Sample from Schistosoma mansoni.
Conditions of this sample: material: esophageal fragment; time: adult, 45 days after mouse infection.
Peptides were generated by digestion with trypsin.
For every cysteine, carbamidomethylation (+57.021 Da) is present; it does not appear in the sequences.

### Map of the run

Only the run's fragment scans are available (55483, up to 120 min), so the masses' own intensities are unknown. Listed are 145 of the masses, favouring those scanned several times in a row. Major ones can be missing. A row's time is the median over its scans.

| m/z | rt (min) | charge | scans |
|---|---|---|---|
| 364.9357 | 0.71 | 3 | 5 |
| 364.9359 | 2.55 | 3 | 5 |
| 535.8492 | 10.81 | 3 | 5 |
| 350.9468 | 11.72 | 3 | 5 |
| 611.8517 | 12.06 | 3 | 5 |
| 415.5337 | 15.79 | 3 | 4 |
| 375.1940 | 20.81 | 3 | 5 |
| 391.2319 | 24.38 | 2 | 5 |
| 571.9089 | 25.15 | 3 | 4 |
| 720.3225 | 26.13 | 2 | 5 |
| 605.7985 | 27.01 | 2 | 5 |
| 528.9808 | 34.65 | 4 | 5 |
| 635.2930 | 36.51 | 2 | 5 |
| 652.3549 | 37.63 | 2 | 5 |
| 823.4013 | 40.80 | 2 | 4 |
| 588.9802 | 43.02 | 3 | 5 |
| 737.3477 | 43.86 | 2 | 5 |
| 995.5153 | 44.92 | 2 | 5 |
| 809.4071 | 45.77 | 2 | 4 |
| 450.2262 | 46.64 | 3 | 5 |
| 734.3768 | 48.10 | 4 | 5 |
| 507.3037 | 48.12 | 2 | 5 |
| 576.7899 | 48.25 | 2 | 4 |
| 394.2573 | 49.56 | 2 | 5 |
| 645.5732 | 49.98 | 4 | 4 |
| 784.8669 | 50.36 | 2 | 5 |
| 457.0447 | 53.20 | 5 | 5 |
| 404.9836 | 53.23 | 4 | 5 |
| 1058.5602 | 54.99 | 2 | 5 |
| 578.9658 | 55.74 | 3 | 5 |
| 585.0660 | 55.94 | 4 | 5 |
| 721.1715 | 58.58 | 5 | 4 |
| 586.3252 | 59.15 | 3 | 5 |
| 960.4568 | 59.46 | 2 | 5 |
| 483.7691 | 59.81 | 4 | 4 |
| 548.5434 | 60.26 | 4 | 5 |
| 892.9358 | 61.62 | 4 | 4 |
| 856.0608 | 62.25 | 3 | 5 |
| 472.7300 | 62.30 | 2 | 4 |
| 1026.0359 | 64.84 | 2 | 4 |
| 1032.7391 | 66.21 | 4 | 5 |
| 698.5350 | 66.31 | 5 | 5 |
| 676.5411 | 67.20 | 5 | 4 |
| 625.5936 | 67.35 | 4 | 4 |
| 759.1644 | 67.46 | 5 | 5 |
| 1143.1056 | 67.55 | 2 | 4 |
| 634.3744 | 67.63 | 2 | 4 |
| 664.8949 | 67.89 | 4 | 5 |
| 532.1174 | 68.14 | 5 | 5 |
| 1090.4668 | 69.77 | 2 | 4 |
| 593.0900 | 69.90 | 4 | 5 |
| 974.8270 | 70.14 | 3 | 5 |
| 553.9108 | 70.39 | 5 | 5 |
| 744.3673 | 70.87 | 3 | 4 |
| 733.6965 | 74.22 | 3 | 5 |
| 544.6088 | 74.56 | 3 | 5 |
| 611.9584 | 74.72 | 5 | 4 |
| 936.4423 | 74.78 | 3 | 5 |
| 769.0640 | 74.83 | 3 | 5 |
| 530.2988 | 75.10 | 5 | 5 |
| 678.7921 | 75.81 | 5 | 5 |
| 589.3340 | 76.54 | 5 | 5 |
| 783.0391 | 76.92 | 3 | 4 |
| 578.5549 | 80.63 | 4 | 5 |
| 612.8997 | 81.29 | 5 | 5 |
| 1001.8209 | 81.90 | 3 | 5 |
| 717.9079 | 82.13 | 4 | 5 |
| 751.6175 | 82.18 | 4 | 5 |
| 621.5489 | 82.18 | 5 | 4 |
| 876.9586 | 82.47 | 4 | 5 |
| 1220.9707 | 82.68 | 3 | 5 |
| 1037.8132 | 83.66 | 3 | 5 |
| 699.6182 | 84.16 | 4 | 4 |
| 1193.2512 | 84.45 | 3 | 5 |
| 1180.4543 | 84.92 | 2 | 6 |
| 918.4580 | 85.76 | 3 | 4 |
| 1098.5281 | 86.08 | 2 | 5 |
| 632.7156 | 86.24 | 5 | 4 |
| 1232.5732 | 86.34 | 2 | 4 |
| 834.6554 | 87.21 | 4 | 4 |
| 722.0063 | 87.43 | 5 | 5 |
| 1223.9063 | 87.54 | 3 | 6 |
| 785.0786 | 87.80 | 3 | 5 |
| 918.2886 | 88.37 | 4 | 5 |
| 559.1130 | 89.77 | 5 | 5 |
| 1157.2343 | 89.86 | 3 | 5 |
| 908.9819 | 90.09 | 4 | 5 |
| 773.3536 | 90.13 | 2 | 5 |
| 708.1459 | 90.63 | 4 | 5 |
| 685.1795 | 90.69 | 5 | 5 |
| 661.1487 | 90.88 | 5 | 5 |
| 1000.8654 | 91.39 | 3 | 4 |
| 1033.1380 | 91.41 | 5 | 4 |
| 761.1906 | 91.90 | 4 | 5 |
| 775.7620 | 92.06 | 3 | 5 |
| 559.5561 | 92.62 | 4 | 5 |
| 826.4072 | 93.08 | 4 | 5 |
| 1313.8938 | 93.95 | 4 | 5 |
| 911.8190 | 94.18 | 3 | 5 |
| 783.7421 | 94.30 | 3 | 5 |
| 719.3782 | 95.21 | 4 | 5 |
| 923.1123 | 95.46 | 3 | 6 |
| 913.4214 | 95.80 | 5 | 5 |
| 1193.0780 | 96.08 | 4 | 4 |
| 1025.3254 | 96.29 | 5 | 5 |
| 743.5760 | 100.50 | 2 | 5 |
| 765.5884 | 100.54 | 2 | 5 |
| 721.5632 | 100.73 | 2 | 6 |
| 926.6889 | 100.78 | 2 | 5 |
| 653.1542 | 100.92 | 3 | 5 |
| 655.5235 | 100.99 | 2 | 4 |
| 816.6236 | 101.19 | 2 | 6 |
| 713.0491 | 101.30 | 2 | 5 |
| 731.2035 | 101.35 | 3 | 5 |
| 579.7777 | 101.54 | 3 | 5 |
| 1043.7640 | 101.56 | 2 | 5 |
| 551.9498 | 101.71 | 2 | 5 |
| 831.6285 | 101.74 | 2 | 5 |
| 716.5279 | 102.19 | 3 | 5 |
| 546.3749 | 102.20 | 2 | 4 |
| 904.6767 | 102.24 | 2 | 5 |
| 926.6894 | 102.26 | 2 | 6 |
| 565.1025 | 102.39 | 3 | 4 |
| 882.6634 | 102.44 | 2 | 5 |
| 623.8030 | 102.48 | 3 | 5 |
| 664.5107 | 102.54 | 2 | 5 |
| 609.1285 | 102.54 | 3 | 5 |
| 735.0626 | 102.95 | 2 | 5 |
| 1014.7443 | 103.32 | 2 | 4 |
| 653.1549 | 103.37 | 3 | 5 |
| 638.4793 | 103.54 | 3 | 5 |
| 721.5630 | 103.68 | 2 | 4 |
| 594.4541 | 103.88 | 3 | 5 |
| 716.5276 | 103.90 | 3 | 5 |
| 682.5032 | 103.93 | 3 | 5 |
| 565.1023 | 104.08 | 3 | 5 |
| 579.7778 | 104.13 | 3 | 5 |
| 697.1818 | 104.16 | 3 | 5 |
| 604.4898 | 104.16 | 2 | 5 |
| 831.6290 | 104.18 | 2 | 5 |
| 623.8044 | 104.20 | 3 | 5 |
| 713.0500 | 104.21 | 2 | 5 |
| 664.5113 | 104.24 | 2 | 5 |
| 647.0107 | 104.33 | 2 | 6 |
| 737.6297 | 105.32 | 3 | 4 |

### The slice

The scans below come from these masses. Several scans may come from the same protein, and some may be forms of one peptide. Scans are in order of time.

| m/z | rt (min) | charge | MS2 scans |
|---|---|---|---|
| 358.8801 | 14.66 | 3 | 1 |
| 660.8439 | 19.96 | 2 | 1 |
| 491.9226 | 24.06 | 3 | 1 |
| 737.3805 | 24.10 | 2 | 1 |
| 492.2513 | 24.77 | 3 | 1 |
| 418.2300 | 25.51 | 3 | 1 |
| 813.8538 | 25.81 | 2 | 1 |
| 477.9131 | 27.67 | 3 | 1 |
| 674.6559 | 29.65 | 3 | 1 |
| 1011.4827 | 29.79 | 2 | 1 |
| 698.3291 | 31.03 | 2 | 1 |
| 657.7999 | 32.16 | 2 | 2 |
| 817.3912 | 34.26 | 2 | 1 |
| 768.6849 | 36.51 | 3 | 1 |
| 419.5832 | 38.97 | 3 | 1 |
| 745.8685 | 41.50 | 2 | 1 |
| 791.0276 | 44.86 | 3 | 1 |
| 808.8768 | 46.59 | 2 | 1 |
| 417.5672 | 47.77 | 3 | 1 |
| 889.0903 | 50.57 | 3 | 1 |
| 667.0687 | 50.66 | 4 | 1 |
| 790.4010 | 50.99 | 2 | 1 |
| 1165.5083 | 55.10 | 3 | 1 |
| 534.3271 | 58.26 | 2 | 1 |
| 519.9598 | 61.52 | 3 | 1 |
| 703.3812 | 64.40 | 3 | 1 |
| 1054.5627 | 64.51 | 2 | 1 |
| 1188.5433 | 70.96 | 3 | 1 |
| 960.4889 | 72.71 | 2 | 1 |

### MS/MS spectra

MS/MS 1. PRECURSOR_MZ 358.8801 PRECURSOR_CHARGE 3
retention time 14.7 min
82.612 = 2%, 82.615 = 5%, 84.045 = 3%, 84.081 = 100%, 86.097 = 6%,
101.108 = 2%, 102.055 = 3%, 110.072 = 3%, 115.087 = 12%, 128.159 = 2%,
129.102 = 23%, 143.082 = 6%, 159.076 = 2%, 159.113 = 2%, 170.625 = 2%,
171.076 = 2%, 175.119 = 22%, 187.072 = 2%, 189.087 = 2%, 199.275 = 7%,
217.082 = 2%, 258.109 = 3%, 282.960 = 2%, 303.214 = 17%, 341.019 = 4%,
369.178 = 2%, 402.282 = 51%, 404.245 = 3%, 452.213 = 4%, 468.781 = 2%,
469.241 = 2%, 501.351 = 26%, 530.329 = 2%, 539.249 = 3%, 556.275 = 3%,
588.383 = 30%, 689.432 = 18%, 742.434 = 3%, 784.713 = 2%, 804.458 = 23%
Sequence: KAADTSVVKR [almost certain, 99%]
Assigned peaks:
84.081 imm(K-NH3)
402.282 y(3)
588.383 y(5)
501.351 y(4)
804.458 y(7)
175.119 y(1)
689.432 y(6)
303.214 y(2)
115.087 int(AA-CO)
143.082 int(AA)
556.275 b(6)-H2O
258.109 int(AAD)
101.108 a(1)
469.241 b(5)-H2O
189.087 int(TS)
217.082 int(DT)
159.076 int(AD-CO)
187.072 int(AD)
171.076 int(TS-H2O)
369.178 b(4)-NH3

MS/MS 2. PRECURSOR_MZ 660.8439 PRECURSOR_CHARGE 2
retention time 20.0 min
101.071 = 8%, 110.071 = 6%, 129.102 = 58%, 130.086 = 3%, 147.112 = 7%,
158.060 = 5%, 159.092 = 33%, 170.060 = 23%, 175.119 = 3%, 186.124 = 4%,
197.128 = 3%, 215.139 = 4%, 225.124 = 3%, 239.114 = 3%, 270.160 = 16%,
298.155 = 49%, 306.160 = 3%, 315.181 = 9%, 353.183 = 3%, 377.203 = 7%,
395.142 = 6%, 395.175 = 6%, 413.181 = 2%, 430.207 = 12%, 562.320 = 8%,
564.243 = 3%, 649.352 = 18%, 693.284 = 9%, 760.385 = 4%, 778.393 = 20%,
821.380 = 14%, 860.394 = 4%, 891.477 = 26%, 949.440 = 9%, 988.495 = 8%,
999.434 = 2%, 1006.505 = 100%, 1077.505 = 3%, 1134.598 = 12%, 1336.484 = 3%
Sequence: WKDIESGKTEK [almost certain, 99%]
Assigned peaks:
1006.505 y(9)
129.102 y(1)-H2O
298.155 b(2)-NH3
159.092 imm(W)
891.477 y(8)
778.393 y(7)
649.352 y(6)
430.207 b(3)
1134.598 y(10)
315.181 b(2)
988.495 y(9)-H2O
562.320 y(5)
377.203 y(3)
147.112 y(1)
760.385 y(7)-H2O
186.124 int(GK)
130.086 y(1)-NH3
413.181 b(3)-NH3

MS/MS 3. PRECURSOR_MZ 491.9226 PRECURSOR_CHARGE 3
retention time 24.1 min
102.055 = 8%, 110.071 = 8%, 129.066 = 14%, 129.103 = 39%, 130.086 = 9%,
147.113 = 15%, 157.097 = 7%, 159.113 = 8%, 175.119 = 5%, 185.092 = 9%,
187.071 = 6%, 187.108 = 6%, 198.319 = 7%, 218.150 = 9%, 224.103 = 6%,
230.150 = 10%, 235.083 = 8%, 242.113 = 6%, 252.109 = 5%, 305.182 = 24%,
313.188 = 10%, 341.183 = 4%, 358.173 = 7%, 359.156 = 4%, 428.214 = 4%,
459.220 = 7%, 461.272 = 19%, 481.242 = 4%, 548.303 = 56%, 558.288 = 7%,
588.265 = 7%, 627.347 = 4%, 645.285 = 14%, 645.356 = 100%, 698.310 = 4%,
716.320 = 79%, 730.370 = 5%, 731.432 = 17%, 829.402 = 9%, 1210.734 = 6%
Sequence: AGETKNDLPSGVSAK [almost certain, 99%]
Assigned peaks:
645.356 y(7)
716.320 b(7)
548.303 y(6)
129.103 y(1)-H2O
305.182 y(3)
461.272 y(5)
147.113 y(1)
129.066 b(2)
230.150 int(TK)
130.086 y(1)-NH3
829.402 b(8)
185.092 int(PS)
218.150 y(2)
159.113 int(VS-CO)
102.055 imm(E)
157.097 int(GV)
358.173 int(KND)
459.220 int(TKND)
187.108 int(VS)
224.103 int(PSG-H2O)
242.113 int(PSG)
187.071 int(GE)
627.347 y(7)-H2O
428.214 int(PSGVS)
359.156 b(4)
341.183 int(PSGV)
698.310 b(7)-H2O

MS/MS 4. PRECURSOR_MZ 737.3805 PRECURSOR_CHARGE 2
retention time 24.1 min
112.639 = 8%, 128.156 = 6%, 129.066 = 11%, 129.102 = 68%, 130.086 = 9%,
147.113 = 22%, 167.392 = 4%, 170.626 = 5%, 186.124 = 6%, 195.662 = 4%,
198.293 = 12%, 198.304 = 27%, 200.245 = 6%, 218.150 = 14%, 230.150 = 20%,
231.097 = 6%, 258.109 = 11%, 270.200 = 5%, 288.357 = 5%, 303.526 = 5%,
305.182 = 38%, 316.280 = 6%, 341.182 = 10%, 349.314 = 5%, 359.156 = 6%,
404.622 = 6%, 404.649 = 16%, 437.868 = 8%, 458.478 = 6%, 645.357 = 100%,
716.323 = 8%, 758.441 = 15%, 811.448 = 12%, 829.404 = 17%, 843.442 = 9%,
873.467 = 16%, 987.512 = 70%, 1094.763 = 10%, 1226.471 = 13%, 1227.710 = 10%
The same neutral mass as scan 3, at another charge and at about the same time. Recurring here: that scan's b(2), b(4), b(7), b(8), y(1), y(2), y(3) and y(7).
Sequence: AGETKNDLPSGVSAK [almost certain, 99%]
Assigned peaks:
645.357 y(7)
987.512 y(10)
129.102 y(1)-H2O
305.182 y(3)
147.113 y(1)
230.150 int(TK)
829.404 b(8)
873.467 y(9)
758.441 y(8)
218.150 y(2)
258.109 b(3)
129.066 b(2)
341.182 int(PSGV)
130.086 y(1)-NH3
716.323 b(7)
231.097 int(ET)
359.156 b(4)

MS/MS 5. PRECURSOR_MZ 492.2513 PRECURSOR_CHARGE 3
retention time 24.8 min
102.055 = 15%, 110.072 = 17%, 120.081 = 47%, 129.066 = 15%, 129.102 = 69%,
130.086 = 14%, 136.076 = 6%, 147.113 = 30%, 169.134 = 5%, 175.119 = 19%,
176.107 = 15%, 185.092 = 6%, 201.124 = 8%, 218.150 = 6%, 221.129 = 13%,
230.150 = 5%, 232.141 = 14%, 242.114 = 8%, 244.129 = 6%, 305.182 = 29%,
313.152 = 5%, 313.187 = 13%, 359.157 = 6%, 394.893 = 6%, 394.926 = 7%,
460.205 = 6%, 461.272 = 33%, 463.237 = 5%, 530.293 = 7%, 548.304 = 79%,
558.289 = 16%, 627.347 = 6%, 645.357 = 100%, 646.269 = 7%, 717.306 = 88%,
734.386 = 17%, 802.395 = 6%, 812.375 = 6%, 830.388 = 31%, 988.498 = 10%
Against scan 4, the neutral mass is about 0.99 Da heavier. The peaks in common include that scan's b(2), b(4), y(1), y(2), y(3) and y(7). Moved by the same mass: scan 4's b(7) to 717.306, b(8) to 830.388, y(10) to 988.498.
Sequence: AGETKN[+0.9840]DLPSGVSAK [highly likely, 95%]
Assigned peaks:
645.357 y(7)
717.306 b(7)
548.304 y(6)
129.102 y(1)-H2O
461.272 y(5)
830.388 b(8)
147.113 y(1)
305.182 y(3)
129.066 b(2)
102.055 imm(E)
130.086 y(1)-NH3
988.498 y(10)
201.124 y(2)-NH3
242.114 int(PSG)
530.293 y(6)-H2O
359.157 b(4)
812.375 b(8)-H2O
460.205 int(TKN[+0.9840]D)
627.347 y(7)-H2O
185.092 int(PS)
218.150 y(2)
802.395 a(8)
244.129 b(5)++
230.150 int(TK)

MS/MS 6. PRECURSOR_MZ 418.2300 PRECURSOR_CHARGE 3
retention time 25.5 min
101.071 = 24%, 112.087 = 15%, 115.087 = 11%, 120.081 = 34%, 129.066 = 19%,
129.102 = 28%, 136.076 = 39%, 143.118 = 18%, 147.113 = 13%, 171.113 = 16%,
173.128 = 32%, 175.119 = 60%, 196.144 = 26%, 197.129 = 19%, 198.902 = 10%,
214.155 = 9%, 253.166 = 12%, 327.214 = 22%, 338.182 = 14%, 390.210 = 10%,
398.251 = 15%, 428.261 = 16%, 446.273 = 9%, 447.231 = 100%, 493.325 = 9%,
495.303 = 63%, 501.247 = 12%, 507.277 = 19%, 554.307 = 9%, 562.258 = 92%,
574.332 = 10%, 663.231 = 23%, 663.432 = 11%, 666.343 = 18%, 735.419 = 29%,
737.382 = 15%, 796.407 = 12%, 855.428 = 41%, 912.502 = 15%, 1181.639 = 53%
Sequence: AGLRPPVDGSQR [almost certain, 99%]
Assigned peaks:
447.231 y(4)
562.258 y(5)
495.303 b(5)
175.119 y(1)
1181.639 y(11)
855.428 y(8)
101.071 a(2)
327.214 int(GLR)
129.066 b(2)
197.129 int(PV)
143.118 int(GL-CO)
171.113 int(GL)
398.251 b(4)
112.087 imm(R-NH3)
390.210 y(3)
214.155 a(3)

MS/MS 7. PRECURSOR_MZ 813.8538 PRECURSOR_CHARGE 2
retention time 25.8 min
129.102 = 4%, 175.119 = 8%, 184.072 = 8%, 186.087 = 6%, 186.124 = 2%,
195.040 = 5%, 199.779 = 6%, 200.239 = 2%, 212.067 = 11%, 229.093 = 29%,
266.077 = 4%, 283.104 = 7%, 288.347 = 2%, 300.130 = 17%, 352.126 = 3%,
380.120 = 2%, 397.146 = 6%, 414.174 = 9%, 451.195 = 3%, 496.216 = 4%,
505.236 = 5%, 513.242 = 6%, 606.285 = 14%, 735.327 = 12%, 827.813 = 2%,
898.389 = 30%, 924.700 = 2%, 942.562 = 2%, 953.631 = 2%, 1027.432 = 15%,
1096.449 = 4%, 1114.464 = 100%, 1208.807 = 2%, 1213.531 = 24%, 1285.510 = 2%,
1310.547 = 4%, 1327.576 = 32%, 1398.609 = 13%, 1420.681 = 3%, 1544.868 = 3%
Sequence: NNANVSEYETSNER [almost certain, 99%]
Assigned peaks:
1114.464 y(9)
1327.576 y(11)
898.389 y(7)
229.093 b(2)
1213.531 y(10)
300.130 b(3)
1027.432 y(8)
606.285 y(5)
1398.609 y(12)
735.327 y(6)
212.067 b(2)-NH3
414.174 b(4)
175.119 y(1)
283.104 b(3)-NH3
513.242 b(5)
186.087 int(NA)
397.146 b(4)-NH3
505.236 y(4)
1096.449 y(9)-H2O
496.216 b(5)-NH3
1310.547 y(11)-NH3

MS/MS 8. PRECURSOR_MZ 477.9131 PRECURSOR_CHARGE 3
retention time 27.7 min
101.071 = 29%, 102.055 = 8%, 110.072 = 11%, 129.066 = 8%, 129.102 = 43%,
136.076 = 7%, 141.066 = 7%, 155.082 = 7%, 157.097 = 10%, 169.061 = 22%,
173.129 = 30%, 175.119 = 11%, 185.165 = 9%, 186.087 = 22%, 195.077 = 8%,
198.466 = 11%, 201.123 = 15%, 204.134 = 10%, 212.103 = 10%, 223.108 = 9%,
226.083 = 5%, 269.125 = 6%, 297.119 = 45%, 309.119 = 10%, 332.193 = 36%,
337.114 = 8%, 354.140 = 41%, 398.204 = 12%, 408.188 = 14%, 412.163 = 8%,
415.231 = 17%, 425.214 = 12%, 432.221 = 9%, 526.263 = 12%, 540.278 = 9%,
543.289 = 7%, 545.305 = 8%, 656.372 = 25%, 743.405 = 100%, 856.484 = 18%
Sequence: no confident match

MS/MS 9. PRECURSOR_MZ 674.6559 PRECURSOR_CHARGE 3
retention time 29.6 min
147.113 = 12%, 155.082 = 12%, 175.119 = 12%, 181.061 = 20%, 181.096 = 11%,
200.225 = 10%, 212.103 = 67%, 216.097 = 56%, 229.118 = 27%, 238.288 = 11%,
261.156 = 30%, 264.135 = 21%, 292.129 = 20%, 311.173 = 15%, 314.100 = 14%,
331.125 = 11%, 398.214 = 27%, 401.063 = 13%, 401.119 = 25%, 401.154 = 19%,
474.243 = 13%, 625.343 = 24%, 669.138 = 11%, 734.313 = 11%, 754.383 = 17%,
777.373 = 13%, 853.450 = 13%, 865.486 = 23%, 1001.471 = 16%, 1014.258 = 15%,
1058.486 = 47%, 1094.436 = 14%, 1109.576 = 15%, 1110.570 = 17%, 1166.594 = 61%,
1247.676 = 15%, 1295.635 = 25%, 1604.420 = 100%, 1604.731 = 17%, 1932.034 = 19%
Sequence: SQDSPNVEGPGTVENIHNK [highly likely, 90%]
Assigned peaks:
212.103 int(GPG)
216.097 b(2)
261.156 y(2)
398.214 y(3)
625.343 y(5)
754.383 y(6)
311.173 int(PNV)
314.100 b(3)-NH3
853.450 y(7)
147.113 y(1)
331.125 b(3)

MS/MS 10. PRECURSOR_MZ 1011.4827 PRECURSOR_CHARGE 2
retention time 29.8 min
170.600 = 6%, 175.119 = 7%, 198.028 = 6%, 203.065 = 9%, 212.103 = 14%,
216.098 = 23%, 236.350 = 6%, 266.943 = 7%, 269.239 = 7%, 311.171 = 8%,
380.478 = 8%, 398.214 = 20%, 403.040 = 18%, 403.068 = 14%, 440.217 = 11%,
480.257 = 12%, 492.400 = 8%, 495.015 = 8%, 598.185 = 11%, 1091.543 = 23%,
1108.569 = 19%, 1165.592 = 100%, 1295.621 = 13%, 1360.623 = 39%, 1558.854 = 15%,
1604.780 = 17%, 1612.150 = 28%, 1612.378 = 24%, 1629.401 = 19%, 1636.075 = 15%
Sequence: SQDSPNVEGPGTVENIHNK [highly likely, 90%]
Assigned peaks:
1165.592 y(11)
1091.543 y(10)-NH3
216.098 b(2)
398.214 y(3)
1108.569 y(10)
212.103 int(GPG)
311.171 int(PNV)

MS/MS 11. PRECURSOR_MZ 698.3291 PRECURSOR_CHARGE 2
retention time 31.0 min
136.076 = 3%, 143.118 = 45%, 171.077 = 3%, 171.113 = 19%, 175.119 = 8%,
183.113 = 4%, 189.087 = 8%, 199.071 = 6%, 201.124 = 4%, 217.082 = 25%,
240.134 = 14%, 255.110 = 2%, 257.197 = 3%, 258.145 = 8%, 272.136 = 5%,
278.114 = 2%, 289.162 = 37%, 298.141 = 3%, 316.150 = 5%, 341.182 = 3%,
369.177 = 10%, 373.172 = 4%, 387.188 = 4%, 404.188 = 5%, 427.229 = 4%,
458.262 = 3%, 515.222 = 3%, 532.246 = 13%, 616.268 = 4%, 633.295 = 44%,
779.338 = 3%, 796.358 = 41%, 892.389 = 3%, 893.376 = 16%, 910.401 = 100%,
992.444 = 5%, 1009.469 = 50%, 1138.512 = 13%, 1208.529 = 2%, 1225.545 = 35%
Sequence: GISEVNYTQDNR [almost certain, 99%]
Assigned peaks:
910.401 y(7)
1009.469 y(8)
143.118 a(2)
633.295 y(5)
796.358 y(6)
289.162 y(2)
1225.545 y(10)
217.082 int(SE)
171.113 b(2)
893.376 y(7)-NH3
240.134 b(3)-H2O
532.246 y(4)
1138.512 y(9)
369.177 b(4)-H2O
258.145 b(3)
175.119 y(1)
189.087 int(SE-CO)
199.071 int(SE-H2O)
272.136 y(2)-NH3
992.444 y(8)-NH3
316.150 int(SEV)
404.188 y(3)
201.124 int(IS)
387.188 b(4)
183.113 int(IS-H2O)
616.268 y(5)-NH3
779.338 y(6)-NH3
515.222 y(4)-NH3
892.389 y(7)-H2O
136.076 imm(Y)
298.141 int(SEV-H2O)
278.114 int(NY)

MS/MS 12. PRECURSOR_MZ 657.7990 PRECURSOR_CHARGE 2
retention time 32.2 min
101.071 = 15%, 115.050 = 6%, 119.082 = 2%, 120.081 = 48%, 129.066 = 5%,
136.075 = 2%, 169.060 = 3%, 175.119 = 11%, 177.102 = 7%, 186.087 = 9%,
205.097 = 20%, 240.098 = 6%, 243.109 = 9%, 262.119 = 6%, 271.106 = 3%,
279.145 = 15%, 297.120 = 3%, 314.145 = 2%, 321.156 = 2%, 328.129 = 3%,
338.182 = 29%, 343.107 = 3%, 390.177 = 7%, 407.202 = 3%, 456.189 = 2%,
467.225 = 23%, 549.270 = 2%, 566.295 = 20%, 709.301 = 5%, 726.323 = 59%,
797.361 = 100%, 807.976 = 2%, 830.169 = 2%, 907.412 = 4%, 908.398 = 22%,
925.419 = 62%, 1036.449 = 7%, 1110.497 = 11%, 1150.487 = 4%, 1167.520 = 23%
Sequence: FGGQQACVEYR [almost certain, 99%]
Assigned peaks:
797.361 y(6)
925.419 y(7)
726.323 y(5)
120.081 imm(F)
338.182 y(2)
467.225 y(3)
1167.520 y(10)
908.398 y(7)-NH3
566.295 y(4)
205.097 b(2)
101.071 imm(Q)
1110.497 y(9)
175.119 y(1)
243.109 int(GGQ)
186.087 int(GQ)
1036.449 y(8)-NH3
177.102 a(2)
390.177 b(4)
115.050 int(GG)
262.119 b(3)
709.301 y(5)-NH3
907.412 y(7)-H2O
1150.487 y(10)-NH3
321.156 y(2)-NH3
136.075 imm(Y)
314.145 int(GQQ)
549.270 y(4)-NH3

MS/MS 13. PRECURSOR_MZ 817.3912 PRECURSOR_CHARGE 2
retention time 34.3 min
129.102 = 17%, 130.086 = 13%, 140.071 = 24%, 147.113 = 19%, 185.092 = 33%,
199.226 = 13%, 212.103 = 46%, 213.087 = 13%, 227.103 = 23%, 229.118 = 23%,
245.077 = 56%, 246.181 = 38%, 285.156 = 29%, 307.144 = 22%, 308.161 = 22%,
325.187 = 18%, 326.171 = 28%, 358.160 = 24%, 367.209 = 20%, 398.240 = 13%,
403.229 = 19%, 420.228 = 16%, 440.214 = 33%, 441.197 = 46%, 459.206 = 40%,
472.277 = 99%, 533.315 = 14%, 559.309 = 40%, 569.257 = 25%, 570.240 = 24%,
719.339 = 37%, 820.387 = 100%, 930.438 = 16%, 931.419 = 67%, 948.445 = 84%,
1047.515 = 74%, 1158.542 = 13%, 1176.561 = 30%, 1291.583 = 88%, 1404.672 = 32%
Sequence: QTIDEVQTCSPEVK [almost certain, 99%]
Assigned peaks:
820.387 y(7)
472.277 y(4)
1291.583 y(11)
948.445 y(8)
1047.515 y(9)
931.419 y(8)-NH3
245.077 int(DE)
441.197 b(4)-NH3
212.103 b(2)-H2O
559.309 y(5)
459.206 int(TIDE)
246.181 y(2)
719.339 y(6)
440.214 b(4)-H2O
185.092 int(SP)
1404.672 y(12)
1176.561 y(10)
326.171 b(3)-NH3
569.257 b(5)-H2O
570.240 b(5)-NH3
358.160 int(IDE)
229.118 int(ID)
227.103 int(PE)
147.113 y(1)
325.187 b(3)-H2O
129.102 y(1)-H2O
930.438 y(8)-H2O
1158.542 y(10)-H2O
130.086 y(1)-NH3
213.087 b(2)-NH3

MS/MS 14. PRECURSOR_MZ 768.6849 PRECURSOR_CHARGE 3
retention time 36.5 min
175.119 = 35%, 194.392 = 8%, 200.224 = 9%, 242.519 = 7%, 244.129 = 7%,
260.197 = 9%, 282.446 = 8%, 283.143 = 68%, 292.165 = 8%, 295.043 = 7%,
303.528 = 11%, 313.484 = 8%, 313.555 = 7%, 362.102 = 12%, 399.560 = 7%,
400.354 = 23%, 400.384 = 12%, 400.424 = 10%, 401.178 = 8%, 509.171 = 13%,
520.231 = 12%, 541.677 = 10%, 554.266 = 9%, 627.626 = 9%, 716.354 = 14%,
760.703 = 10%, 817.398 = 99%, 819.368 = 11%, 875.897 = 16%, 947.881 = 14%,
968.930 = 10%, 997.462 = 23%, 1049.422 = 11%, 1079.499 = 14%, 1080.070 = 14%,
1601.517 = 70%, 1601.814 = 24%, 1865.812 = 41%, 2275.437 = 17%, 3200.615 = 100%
Sequence: FYKDDSSMIREDTPVCGQR [highly likely, 90%]
Assigned peaks:
817.398 y(7)
283.143 a(2)
1865.812 y(16)
175.119 y(1)
997.462 y(17)++
875.897 y(15)++
716.354 y(6)
520.231 y(4)
554.266 b(4)
401.178 int(RED)

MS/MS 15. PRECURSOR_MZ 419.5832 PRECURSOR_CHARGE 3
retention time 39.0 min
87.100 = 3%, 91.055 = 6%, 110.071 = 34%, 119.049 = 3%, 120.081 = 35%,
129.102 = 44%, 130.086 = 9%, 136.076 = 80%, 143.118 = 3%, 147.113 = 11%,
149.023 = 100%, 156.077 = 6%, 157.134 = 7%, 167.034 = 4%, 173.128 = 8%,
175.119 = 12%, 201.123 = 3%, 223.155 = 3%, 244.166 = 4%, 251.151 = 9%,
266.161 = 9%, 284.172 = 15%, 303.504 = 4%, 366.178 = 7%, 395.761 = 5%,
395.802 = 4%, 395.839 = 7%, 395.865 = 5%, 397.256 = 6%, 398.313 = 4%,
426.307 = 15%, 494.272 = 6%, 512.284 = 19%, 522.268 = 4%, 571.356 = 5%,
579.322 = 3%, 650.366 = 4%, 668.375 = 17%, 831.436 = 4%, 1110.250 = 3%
Sequence: KLALYGVDLHK [almost certain, 99%]
Assigned peaks:
136.076 imm(Y)
129.102 y(1)-H2O
110.071 imm(H)
512.284 y(4)
668.375 y(6)
284.172 y(2)
426.307 b(4)
147.113 y(1)
130.086 y(1)-NH3
251.151 int(LH)
266.161 y(2)-H2O
366.178 int(DLH)
494.272 y(4)-H2O
397.256 y(3)
571.356 b(5)-H2O
398.313 a(4)
831.436 y(7)
650.366 y(6)-H2O
223.155 int(LH-CO)

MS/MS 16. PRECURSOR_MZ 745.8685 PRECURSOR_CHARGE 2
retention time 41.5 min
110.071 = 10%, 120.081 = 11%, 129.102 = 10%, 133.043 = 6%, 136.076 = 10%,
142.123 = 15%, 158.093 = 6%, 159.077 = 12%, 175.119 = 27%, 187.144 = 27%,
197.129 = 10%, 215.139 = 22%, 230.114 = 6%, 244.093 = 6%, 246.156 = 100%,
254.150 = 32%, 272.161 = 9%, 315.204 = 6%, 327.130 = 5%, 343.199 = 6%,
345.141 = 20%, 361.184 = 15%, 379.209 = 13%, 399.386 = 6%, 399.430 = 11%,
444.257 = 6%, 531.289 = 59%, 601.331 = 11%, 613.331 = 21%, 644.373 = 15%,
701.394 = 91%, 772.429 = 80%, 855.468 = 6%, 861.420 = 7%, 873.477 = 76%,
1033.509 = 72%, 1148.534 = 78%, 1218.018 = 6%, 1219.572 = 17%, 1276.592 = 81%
Sequence: ITGADCTAGLGIDAR [almost certain, 99%]
Assigned peaks:
246.156 y(2)
701.394 y(7)
1276.592 y(13)
772.429 y(8)
1148.534 y(11)
873.477 y(9)
1033.509 y(10)
531.289 y(5)
254.150 b(3)-H2O
187.144 a(2)
175.119 y(1)
215.139 b(2)
345.141 int(TGAD)
1219.572 y(12)
361.184 y(3)
644.373 y(6)
159.077 int(TG)
197.129 b(2)-H2O
272.161 b(3)
133.043 imm(C(cam))
158.093 y(1)-NH3
343.199 b(4)
315.204 a(4)
855.468 y(9)-H2O
244.093 int(GAD)
230.114 int(TGA)

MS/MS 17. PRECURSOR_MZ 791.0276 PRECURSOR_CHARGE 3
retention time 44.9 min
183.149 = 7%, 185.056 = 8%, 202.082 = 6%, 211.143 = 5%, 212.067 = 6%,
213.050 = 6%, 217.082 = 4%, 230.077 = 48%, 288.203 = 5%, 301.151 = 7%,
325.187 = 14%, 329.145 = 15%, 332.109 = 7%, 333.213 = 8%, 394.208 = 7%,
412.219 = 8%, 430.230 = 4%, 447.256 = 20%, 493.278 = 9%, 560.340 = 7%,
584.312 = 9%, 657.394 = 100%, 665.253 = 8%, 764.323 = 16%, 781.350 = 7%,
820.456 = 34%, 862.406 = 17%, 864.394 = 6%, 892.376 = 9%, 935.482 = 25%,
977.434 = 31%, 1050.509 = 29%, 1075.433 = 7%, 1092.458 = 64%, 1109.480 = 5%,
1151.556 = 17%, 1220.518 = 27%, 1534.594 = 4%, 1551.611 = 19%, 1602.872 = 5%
Sequence: DNVVRYDDDQTDDYPINSVK [almost certain, 99%]
Assigned peaks:
657.394 y(6)
1092.458 b(9)
230.077 b(2)
820.456 y(7)
977.434 b(8)
1050.509 y(9)
1220.518 b(10)
935.482 y(8)
447.256 y(4)
1551.611 b(13)
862.406 b(7)
1151.556 y(10)
329.145 b(3)
325.187 int(PIN)
584.312 b(5)
333.213 y(3)
412.219 int(PINS)
560.340 y(5)
332.109 int(TDD)
183.149 int(PI-CO)
301.151 a(3)
1075.433 b(9)-NH3
212.067 b(2)-H2O
202.082 a(2)
213.050 b(2)-NH3
211.143 int(PI)
1534.594 b(13)-NH3
430.230 y(4)-NH3
217.082 int(TD)

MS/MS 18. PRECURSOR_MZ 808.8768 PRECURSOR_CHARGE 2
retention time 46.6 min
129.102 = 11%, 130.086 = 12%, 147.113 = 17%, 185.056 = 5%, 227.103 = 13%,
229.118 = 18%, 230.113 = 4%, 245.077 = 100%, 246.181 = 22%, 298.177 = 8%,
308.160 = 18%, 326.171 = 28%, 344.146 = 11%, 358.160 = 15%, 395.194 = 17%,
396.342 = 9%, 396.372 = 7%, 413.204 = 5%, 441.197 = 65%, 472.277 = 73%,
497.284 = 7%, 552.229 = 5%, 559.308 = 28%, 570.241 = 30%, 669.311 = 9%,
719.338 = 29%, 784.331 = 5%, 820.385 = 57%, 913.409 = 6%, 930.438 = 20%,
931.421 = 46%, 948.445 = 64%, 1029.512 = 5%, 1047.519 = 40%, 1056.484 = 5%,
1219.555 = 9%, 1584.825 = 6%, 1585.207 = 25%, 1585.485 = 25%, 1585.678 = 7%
Relative to scan 13, this peptide measures about 17.03 Da lighter. The peaks in common include scan 13's y(1), y(2), y(4), y(5), y(6), y(7), y(8) and y(9).
Sequence: [-17.0265]-QTIDEVQTCSPEVK [almost certain, 99%]
Assigned peaks:
245.077 int(DE)
472.277 y(4)
441.197 b(4)
948.445 y(8)
820.385 y(7)
931.421 y(8)-NH3
1047.519 y(9)
570.241 b(5)
719.338 y(6)
559.308 y(5)
326.171 b(3)
246.181 y(2)
930.438 y(8)-H2O
229.118 int(ID)
308.160 b(3)-H2O
147.113 y(1)
358.160 int(IDE)
227.103 int(PE)
130.086 y(1)-NH3
129.102 y(1)-H2O
344.146 int(DEV)
669.311 b(6)
298.177 a(3)
413.204 a(4)
552.229 b(5)-H2O
1029.512 y(9)-H2O
230.113 int(QT)

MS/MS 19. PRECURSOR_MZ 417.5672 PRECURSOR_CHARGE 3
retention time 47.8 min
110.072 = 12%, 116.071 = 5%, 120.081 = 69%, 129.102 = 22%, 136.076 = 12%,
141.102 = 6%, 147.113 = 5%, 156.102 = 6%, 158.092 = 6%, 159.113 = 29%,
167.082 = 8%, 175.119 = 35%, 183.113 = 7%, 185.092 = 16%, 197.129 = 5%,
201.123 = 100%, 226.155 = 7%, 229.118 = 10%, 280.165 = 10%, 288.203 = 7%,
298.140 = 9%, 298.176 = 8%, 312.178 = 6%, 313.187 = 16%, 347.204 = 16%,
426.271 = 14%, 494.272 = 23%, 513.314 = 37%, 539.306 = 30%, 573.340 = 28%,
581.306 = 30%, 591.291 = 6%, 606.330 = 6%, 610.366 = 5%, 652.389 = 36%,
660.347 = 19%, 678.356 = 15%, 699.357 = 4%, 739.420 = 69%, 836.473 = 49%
Sequence: KPSLFPSFATR [almost certain, 99%]
Assigned peaks:
201.123 int(SL)
739.420 b(7)-H2O
120.081 imm(F)
652.389 b(6)-H2O
175.119 y(1)
581.306 y(5)
573.340 b(5)
494.272 y(4)
660.347 y(6)-H2O
185.092 int(PS)
313.187 b(3)
347.204 y(3)
678.356 y(6)
426.271 b(4)
280.165 int(PSL-H2O)
167.082 int(PS-H2O)
298.176 int(PSL)
226.155 b(2)
183.113 int(SL-H2O)
158.092 y(1)-NH3

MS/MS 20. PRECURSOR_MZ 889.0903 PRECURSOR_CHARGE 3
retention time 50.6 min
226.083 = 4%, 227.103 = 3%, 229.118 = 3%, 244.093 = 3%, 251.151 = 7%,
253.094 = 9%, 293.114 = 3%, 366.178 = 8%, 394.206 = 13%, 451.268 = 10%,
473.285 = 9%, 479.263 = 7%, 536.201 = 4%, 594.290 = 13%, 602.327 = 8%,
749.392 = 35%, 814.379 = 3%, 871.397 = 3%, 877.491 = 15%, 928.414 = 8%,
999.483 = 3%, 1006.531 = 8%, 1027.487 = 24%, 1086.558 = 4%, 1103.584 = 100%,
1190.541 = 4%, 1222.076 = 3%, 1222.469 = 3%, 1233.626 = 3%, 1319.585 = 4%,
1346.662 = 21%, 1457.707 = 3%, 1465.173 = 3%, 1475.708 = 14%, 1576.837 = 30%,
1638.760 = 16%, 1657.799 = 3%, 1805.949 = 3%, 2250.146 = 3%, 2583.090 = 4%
Sequence: LDIHDGYGGVYENEPEKFENIAR [almost certain, 98%]
Assigned peaks:
1103.584 y(9)
749.392 y(6)
1027.487 b(10)
1346.662 y(11)
1638.760 y(13)
877.491 y(7)
1475.708 y(12)
594.290 b(5)
451.268 a(4)
253.094 int(HD)
473.285 y(4)
366.178 int(DIH)
602.327 y(5)
1006.531 y(8)
928.414 b(9)
251.151 int(IH)
479.263 b(4)
1086.558 y(9)-NH3
226.083 int(EN-H2O)
1190.541 b(11)
1319.585 b(12)
536.201 int(YENE)
1457.707 y(12)-H2O
227.103 int(EP)
999.483 y(17)-NH3++
293.114 int(YE)
244.093 int(EN)
871.397 b(8)
229.118 b(2)
814.379 b(7)

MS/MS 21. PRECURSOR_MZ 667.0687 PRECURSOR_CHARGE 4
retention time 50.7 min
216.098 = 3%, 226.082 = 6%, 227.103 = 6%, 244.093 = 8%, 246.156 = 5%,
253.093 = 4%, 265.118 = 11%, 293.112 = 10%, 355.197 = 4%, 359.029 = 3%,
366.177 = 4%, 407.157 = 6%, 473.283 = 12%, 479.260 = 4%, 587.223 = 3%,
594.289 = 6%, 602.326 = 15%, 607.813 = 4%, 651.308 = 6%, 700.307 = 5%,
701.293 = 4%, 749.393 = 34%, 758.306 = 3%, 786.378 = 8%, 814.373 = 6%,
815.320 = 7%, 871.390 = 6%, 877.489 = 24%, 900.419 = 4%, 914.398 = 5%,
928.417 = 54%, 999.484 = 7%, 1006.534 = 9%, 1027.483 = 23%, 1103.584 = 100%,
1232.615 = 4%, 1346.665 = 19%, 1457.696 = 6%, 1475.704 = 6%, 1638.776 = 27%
Same neutral mass as scan 20, at another charge and at about the same time. The peaks in common include that scan's y(5), y(6), y(7), y(8), y(9), y(11), y(12) and y(13).
Sequence: LDIHDGYGGVYENEPEKFENIAR [almost certain, 99%]
Assigned peaks:
1103.584 y(9)
928.417 b(9)
749.393 y(6)
1638.776 y(13)
877.489 y(7)
1027.483 b(10)
1346.665 y(11)
602.326 y(5)
473.283 y(4)
265.118 int(YE-CO)
293.112 int(YE)
1006.534 y(8)
786.378 a(7)
244.093 int(EN)
999.484 a(10)
814.373 b(7)
594.289 b(5)
407.157 int(YEN)
226.082 int(EN-H2O)
871.390 b(8)
1457.696 y(12)-H2O
651.308 b(6)
1475.704 y(12)
227.103 int(EP)
246.156 y(2)
1232.615 y(10)
607.813 y(10)-H2O++
479.260 b(4)
253.093 int(HD)
355.197 int(PEK)
900.419 a(9)
366.177 int(DIH)
216.098 int(EN-CO)

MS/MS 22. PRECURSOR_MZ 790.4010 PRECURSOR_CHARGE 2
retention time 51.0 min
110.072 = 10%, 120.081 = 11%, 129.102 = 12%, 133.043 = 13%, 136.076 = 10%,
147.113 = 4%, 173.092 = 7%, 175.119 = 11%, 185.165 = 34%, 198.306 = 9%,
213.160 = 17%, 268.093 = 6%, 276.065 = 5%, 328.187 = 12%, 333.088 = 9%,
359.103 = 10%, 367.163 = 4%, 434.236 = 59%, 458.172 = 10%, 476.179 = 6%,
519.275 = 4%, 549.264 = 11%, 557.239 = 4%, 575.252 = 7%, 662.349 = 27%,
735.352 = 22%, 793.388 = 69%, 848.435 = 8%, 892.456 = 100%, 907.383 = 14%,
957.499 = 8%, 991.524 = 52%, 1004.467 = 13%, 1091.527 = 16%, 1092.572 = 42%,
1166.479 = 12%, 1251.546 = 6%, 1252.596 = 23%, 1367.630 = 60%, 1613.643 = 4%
Sequence: IVDCTVVMLDGTTR [more likely than not, 65%]; alternatively LVDCTVVMLDGTTR [less likely, 25%]
Assigned peaks (best match):
892.456 y(8)
793.388 y(7)
1367.630 y(12)
434.236 y(4)
991.524 y(9)
1092.572 y(10)
185.165 a(2)
662.349 y(6)
1252.596 y(11)
213.160 b(2)
133.043 imm(C(cam))
328.187 b(3)
175.119 y(1)
549.264 y(5)
476.179 int(VDCT)
276.065 int(DC)

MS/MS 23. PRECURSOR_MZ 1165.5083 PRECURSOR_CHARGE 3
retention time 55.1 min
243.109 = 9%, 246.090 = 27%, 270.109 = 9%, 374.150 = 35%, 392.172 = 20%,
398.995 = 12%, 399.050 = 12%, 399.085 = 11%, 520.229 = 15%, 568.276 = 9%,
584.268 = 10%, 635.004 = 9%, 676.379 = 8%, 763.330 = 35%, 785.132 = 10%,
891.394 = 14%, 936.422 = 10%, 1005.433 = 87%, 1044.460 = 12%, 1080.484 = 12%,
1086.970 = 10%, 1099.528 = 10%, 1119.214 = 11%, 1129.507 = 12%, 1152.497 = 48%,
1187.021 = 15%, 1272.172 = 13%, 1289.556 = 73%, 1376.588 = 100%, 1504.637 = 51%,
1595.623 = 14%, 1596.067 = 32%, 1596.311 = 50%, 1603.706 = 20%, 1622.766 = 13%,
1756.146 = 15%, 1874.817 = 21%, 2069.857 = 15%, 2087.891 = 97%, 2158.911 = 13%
Sequence: MNQYDATNALDVAPDGSQVQSHFNQGWQGCR [almost certain, 99%]
Assigned peaks:
1376.588 y(11)
2087.891 y(18)
1005.433 y(8)
1289.556 y(10)
1504.637 y(12)
1152.497 y(9)
763.330 y(6)
374.150 b(3)
246.090 b(2)
1874.817 b(18)-NH3
1603.706 y(13)
392.172 y(3)
1187.021 y(21)++
520.229 y(4)
891.394 y(7)
2158.911 y(19)
1129.507 y(20)++
1044.460 y(18)++
584.268 int(PDGSQV)
243.109 int(NQ)
270.109 int(PDG)

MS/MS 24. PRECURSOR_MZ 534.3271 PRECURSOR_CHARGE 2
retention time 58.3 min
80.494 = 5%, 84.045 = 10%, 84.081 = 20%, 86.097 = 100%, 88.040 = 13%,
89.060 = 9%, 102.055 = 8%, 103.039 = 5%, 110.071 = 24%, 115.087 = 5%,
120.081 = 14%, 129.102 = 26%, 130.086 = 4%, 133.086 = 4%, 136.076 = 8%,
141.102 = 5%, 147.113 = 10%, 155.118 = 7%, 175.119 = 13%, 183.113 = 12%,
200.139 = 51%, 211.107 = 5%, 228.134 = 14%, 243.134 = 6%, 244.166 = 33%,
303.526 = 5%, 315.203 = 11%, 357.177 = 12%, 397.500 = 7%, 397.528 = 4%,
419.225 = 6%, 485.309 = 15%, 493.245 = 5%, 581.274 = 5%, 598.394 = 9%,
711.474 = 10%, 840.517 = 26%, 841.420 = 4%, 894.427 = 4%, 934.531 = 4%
Sequence: NLELLGLAPK [almost certain, 99%]
Assigned peaks:
86.097 imm(L/I)
200.139 a(2)
244.166 y(2)
840.517 y(8)
129.102 y(1)-H2O
84.081 imm(K-NH3)
485.309 y(5)
228.134 b(2)
357.177 b(3)
315.203 y(3)
84.045 imm(E-H2O)
147.113 y(1)
711.474 y(7)
598.394 y(6)
102.055 imm(E)
243.134 int(LE)
211.107 b(2)-NH3
130.086 y(1)-NH3

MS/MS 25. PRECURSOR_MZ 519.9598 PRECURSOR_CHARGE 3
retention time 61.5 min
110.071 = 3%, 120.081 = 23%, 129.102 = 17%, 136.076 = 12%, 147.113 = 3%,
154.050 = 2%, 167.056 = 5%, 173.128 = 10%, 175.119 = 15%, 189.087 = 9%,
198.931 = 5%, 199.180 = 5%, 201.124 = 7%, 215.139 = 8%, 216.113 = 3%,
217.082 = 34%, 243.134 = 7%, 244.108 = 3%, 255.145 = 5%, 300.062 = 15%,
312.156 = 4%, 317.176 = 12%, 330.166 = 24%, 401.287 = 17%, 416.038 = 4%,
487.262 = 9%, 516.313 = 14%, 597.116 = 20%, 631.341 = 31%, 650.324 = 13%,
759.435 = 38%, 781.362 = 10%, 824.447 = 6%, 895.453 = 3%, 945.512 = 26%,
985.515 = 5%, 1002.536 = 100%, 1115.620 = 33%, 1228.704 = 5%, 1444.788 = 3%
Sequence: ISELLGWKDDLLR [almost certain, 99%]
Assigned peaks:
1002.536 y(8)
759.435 y(6)
217.082 int(SE)
1115.620 y(9)
631.341 y(5)
945.512 y(7)
330.166 b(3)
401.287 y(3)
175.119 y(1)
516.313 y(4)
173.128 a(2)
189.087 int(SE-CO)
215.139 int(EL-CO)
201.124 b(2)
243.134 int(EL)
1228.704 y(10)
985.515 y(8)-NH3
312.156 b(3)-H2O
1444.788 y(12)
244.108 int(GW)
216.113 int(GW-CO)

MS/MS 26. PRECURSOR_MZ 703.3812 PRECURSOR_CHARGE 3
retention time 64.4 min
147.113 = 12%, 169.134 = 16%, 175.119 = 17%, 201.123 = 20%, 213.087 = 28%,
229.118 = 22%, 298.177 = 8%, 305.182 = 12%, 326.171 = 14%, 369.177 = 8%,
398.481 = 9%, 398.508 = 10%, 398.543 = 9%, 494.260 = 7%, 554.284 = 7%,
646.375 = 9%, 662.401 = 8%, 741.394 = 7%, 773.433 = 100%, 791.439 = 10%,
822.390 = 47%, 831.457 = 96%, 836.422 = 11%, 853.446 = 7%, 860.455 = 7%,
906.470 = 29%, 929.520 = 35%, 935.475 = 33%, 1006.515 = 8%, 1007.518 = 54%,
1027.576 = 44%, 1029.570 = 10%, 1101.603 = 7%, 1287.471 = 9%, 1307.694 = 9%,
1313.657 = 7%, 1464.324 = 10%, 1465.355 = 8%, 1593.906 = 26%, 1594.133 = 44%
Sequence: LDPDISVLNNPVGQVEIGTK [highly likely, 90%]
Assigned peaks:
831.457 y(8)
1027.576 y(10)
229.118 b(2)
201.123 a(2)
326.171 b(3)
305.182 y(3)
147.113 y(1)
646.375 y(6)
298.177 a(3)
554.284 b(5)
Likely co-fragmented peptide: ADTLTDEINFLR (2+, m/z 704.36): y(1) 175.119, y(5) 662.401, y(6) 791.439, y(7) 906.470, y(8) 1007.518

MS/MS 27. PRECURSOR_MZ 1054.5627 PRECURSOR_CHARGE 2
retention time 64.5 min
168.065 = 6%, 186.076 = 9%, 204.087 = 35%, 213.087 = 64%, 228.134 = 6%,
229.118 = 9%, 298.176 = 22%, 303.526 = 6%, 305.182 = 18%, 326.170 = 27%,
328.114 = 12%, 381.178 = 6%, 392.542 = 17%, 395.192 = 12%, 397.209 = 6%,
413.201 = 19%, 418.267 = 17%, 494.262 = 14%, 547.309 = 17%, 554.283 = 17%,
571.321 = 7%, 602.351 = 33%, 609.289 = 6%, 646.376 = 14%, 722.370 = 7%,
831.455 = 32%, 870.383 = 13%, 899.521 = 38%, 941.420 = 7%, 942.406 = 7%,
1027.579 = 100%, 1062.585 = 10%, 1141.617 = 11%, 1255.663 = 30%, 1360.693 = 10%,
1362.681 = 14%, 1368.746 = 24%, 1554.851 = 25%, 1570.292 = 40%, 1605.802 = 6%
The same neutral mass as scan 26, at another charge and at about the same time. The peaks in common include scan 26's b(2), b(3), b(5), y(3), y(6), y(8) and y(10).
Sequence: LDPDISVLNNPVGQVEIGTK [almost certain, 99%]
Assigned peaks:
1027.579 y(10)
213.087 int(DP)
831.455 y(8)
1255.663 y(12)
326.170 b(3)
1554.851 y(15)
1368.746 y(13)
298.176 a(3)
413.201 int(PDIS)
305.182 y(3)
418.267 y(4)
547.309 y(5)
554.283 b(5)
646.376 y(6)
328.114 int(DPD)
1141.617 y(11)
229.118 b(2)
571.321 y(11)++
722.370 b(7)-H2O
228.134 int(LN)

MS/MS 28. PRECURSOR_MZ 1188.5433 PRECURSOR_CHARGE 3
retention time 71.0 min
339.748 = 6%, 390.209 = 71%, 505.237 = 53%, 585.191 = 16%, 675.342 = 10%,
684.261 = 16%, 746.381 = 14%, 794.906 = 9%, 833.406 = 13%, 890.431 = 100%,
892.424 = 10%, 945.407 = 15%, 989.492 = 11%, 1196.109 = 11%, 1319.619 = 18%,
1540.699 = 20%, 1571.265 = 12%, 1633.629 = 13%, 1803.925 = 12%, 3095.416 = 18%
Sequence: VGWSTNDANLELGADNYGFGYGSDAVGSAGIN[+0.9840]GTGR [highly likely, 90%]
Assigned peaks:
890.431 y(10)
390.209 y(4)
505.237 y(5)
1319.619 y(15)
945.407 b(9)
746.381 y(8)
833.406 y(9)
989.492 y(11)
675.342 y(7)

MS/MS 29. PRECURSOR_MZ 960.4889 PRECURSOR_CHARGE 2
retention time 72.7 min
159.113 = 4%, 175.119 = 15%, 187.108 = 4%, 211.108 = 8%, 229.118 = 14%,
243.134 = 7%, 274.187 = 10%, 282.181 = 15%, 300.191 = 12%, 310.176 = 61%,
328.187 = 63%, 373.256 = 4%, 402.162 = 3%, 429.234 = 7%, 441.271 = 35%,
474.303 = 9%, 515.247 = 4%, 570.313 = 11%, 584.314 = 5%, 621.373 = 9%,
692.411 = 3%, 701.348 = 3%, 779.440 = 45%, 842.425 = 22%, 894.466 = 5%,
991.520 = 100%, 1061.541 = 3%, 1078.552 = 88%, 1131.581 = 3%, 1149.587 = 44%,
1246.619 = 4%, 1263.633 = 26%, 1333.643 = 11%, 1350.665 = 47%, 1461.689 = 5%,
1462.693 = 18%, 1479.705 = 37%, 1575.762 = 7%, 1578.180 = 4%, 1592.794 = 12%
Sequence: [+42.0106]-VSVIESNASPDSAFTVVR [almost certain, 99%]
Assigned peaks:
991.520 y(9)
1078.552 y(10)
328.187 b(3)
310.176 b(3)-H2O
1350.665 y(13)
779.440 y(7)
1149.587 y(11)
1479.705 y(14)
441.271 b(4)
1263.633 y(12)
842.425 b(8)
1462.693 y(14)-NH3
175.119 y(1)
229.118 b(2)
1592.794 y(15)
300.191 a(3)
1333.643 y(13)-NH3
570.313 b(5)
274.187 y(2)
474.303 y(4)
621.373 y(5)
211.108 b(2)-H2O
243.134 int(IE)
429.234 int(SVIE)
1575.762 y(15)-NH3
894.466 y(8)
1461.689 y(14)-H2O
373.256 y(3)
187.108 int(SV)
159.113 int(SV-CO)
692.411 y(6)
1131.581 y(11)-H2O
402.162 int(ESNA)

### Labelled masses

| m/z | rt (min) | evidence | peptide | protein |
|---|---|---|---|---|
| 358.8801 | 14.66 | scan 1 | KAADTSVVKR | LIM zinc-binding domain-containing protein (A0A3Q0KKZ5) |
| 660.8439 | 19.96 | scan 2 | WKDIESGKTEK | LIM zinc-binding domain-containing protein (A0A3Q0KKZ5) |
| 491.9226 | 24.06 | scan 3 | AGETKNDLPSGVSAK | LIM zinc-binding domain-containing protein (A0A3Q0KKZ5) |
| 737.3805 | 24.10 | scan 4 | AGETKNDLPSGVSAK | LIM zinc-binding domain-containing protein (A0A3Q0KKZ5) |
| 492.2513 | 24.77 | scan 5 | AGETKN[+0.9840]DLPSGVSAK | LIM zinc-binding domain-containing protein (A0A3Q0KKZ5) |
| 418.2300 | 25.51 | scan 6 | AGLRPPVDGSQR | Rna-binding ras-gap sh3 binding protein related (A0A3Q0KDZ3) |
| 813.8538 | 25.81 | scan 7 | NNANVSEYETSNER | Rna-binding ras-gap sh3 binding protein related (A0A3Q0KDZ3) |
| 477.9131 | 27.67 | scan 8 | unknown | - |
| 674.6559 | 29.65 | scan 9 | SQDSPNVEGPGTVENIHNK | Putative mitochondrial import receptor subunit tom40 (G4VRE1) |
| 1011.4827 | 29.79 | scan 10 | SQDSPNVEGPGTVENIHNK | Putative mitochondrial import receptor subunit tom40 (G4VRE1) |
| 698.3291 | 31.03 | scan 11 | GISEVNYTQDNR | Rna-binding ras-gap sh3 binding protein related (A0A3Q0KDZ3) |
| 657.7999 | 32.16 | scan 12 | FGGQQACVEYR | Putative mitochondrial import receptor subunit tom40 (G4VRE1) |
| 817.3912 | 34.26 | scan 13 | QTIDEVQTCSPEVK | Rna-binding ras-gap sh3 binding protein related (A0A3Q0KDZ3) |
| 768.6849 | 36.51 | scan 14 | FYKDDSSMIREDTPVCGQR | Rna-binding ras-gap sh3 binding protein related (A0A3Q0KDZ3) |
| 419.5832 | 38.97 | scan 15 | KLALYGVDLHK | Putative 4.1 G protein (A0A3Q0KRX1) |
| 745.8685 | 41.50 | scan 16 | ITGADCTAGLGIDAR | Putative 4.1 G protein (A0A3Q0KRX1) |
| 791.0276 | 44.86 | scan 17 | DNVVRYDDDQTDDYPINSVK | LIM zinc-binding domain-containing protein (A0A3Q0KKZ5) |
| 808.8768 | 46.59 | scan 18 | [-17.0265]-QTIDEVQTCSPEVK | Rna-binding ras-gap sh3 binding protein related (A0A3Q0KDZ3) |
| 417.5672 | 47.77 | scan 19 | KPSLFPSFATR | Putative 4.1 G protein (A0A3Q0KRX1) |
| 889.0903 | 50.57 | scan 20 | LDIHDGYGGVYENEPEKFENIAR | LIM zinc-binding domain-containing protein (A0A3Q0KKZ5) |
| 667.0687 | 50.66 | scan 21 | LDIHDGYGGVYENEPEKFENIAR | LIM zinc-binding domain-containing protein (A0A3Q0KKZ5) |
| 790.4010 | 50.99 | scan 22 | IVDCTVVMLDGTTR (I or L uncertain) | Putative 4.1 G protein (A0A3Q0KRX1) |
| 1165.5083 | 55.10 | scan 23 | MNQYDATNALDVAPDGSQVQSHFNQGWQGCR | Putative 4.1 G protein (A0A3Q0KRX1) |
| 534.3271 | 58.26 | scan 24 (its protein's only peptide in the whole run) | NLELLGLAPK | Large ribosomal subunit protein uL18m (A0A3Q0KU59) (rests on one peptide) |
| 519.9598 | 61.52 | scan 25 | ISELLGWKDDLLR | Sirt2 |
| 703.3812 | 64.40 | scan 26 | LDPDISVLNNPVGQVEIGTK | Putative 4.1 G protein (A0A3Q0KRX1) |
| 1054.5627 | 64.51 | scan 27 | LDPDISVLNNPVGQVEIGTK | Putative 4.1 G protein (A0A3Q0KRX1) |
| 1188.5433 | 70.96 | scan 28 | VGWSTNDANLELGADNYGFGYGSDAVGSAGIN[+0.9840]GTGR | Putative 4.1 G protein (A0A3Q0KRX1) |
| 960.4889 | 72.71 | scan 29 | [+42.0106]-VSVIESNASPDSAFTVVR | Rna-binding ras-gap sh3 binding protein related (A0A3Q0KDZ3) |

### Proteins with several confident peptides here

- Scans 1, 2, 3, 4, 5, 17, 20 and 21: 5 peptides of LIM zinc-binding domain-containing protein (A0A3Q0KKZ5). These scans cover residues 213-223, 232-269, 278-287 and 311-330 of its 445 residues.
- Scans 6, 7, 11, 13, 14, 18 and 29: 6 peptides of Rna-binding ras-gap sh3 binding protein related (A0A3Q0KDZ3). These scans cover residues 2-19, 50-68, 198-211, 279-292, 295-306 and 320-331 of its 378 residues.
- Scans 9, 10 and 12: 2 peptides of Putative mitochondrial import receptor subunit tom40 (G4VRE1). These scans cover residues 23-41 and 137-147 of its 318 residues.
- Scans 15, 16, 19, 22, 23, 26, 27 and 28: 7 peptides of Putative 4.1 G protein (A0A3Q0KRX1). These scans cover residues 123-136, 309-319, 413-423, 570-584, 625-660, 765-795 and 1062-1081 of its 1086 residues.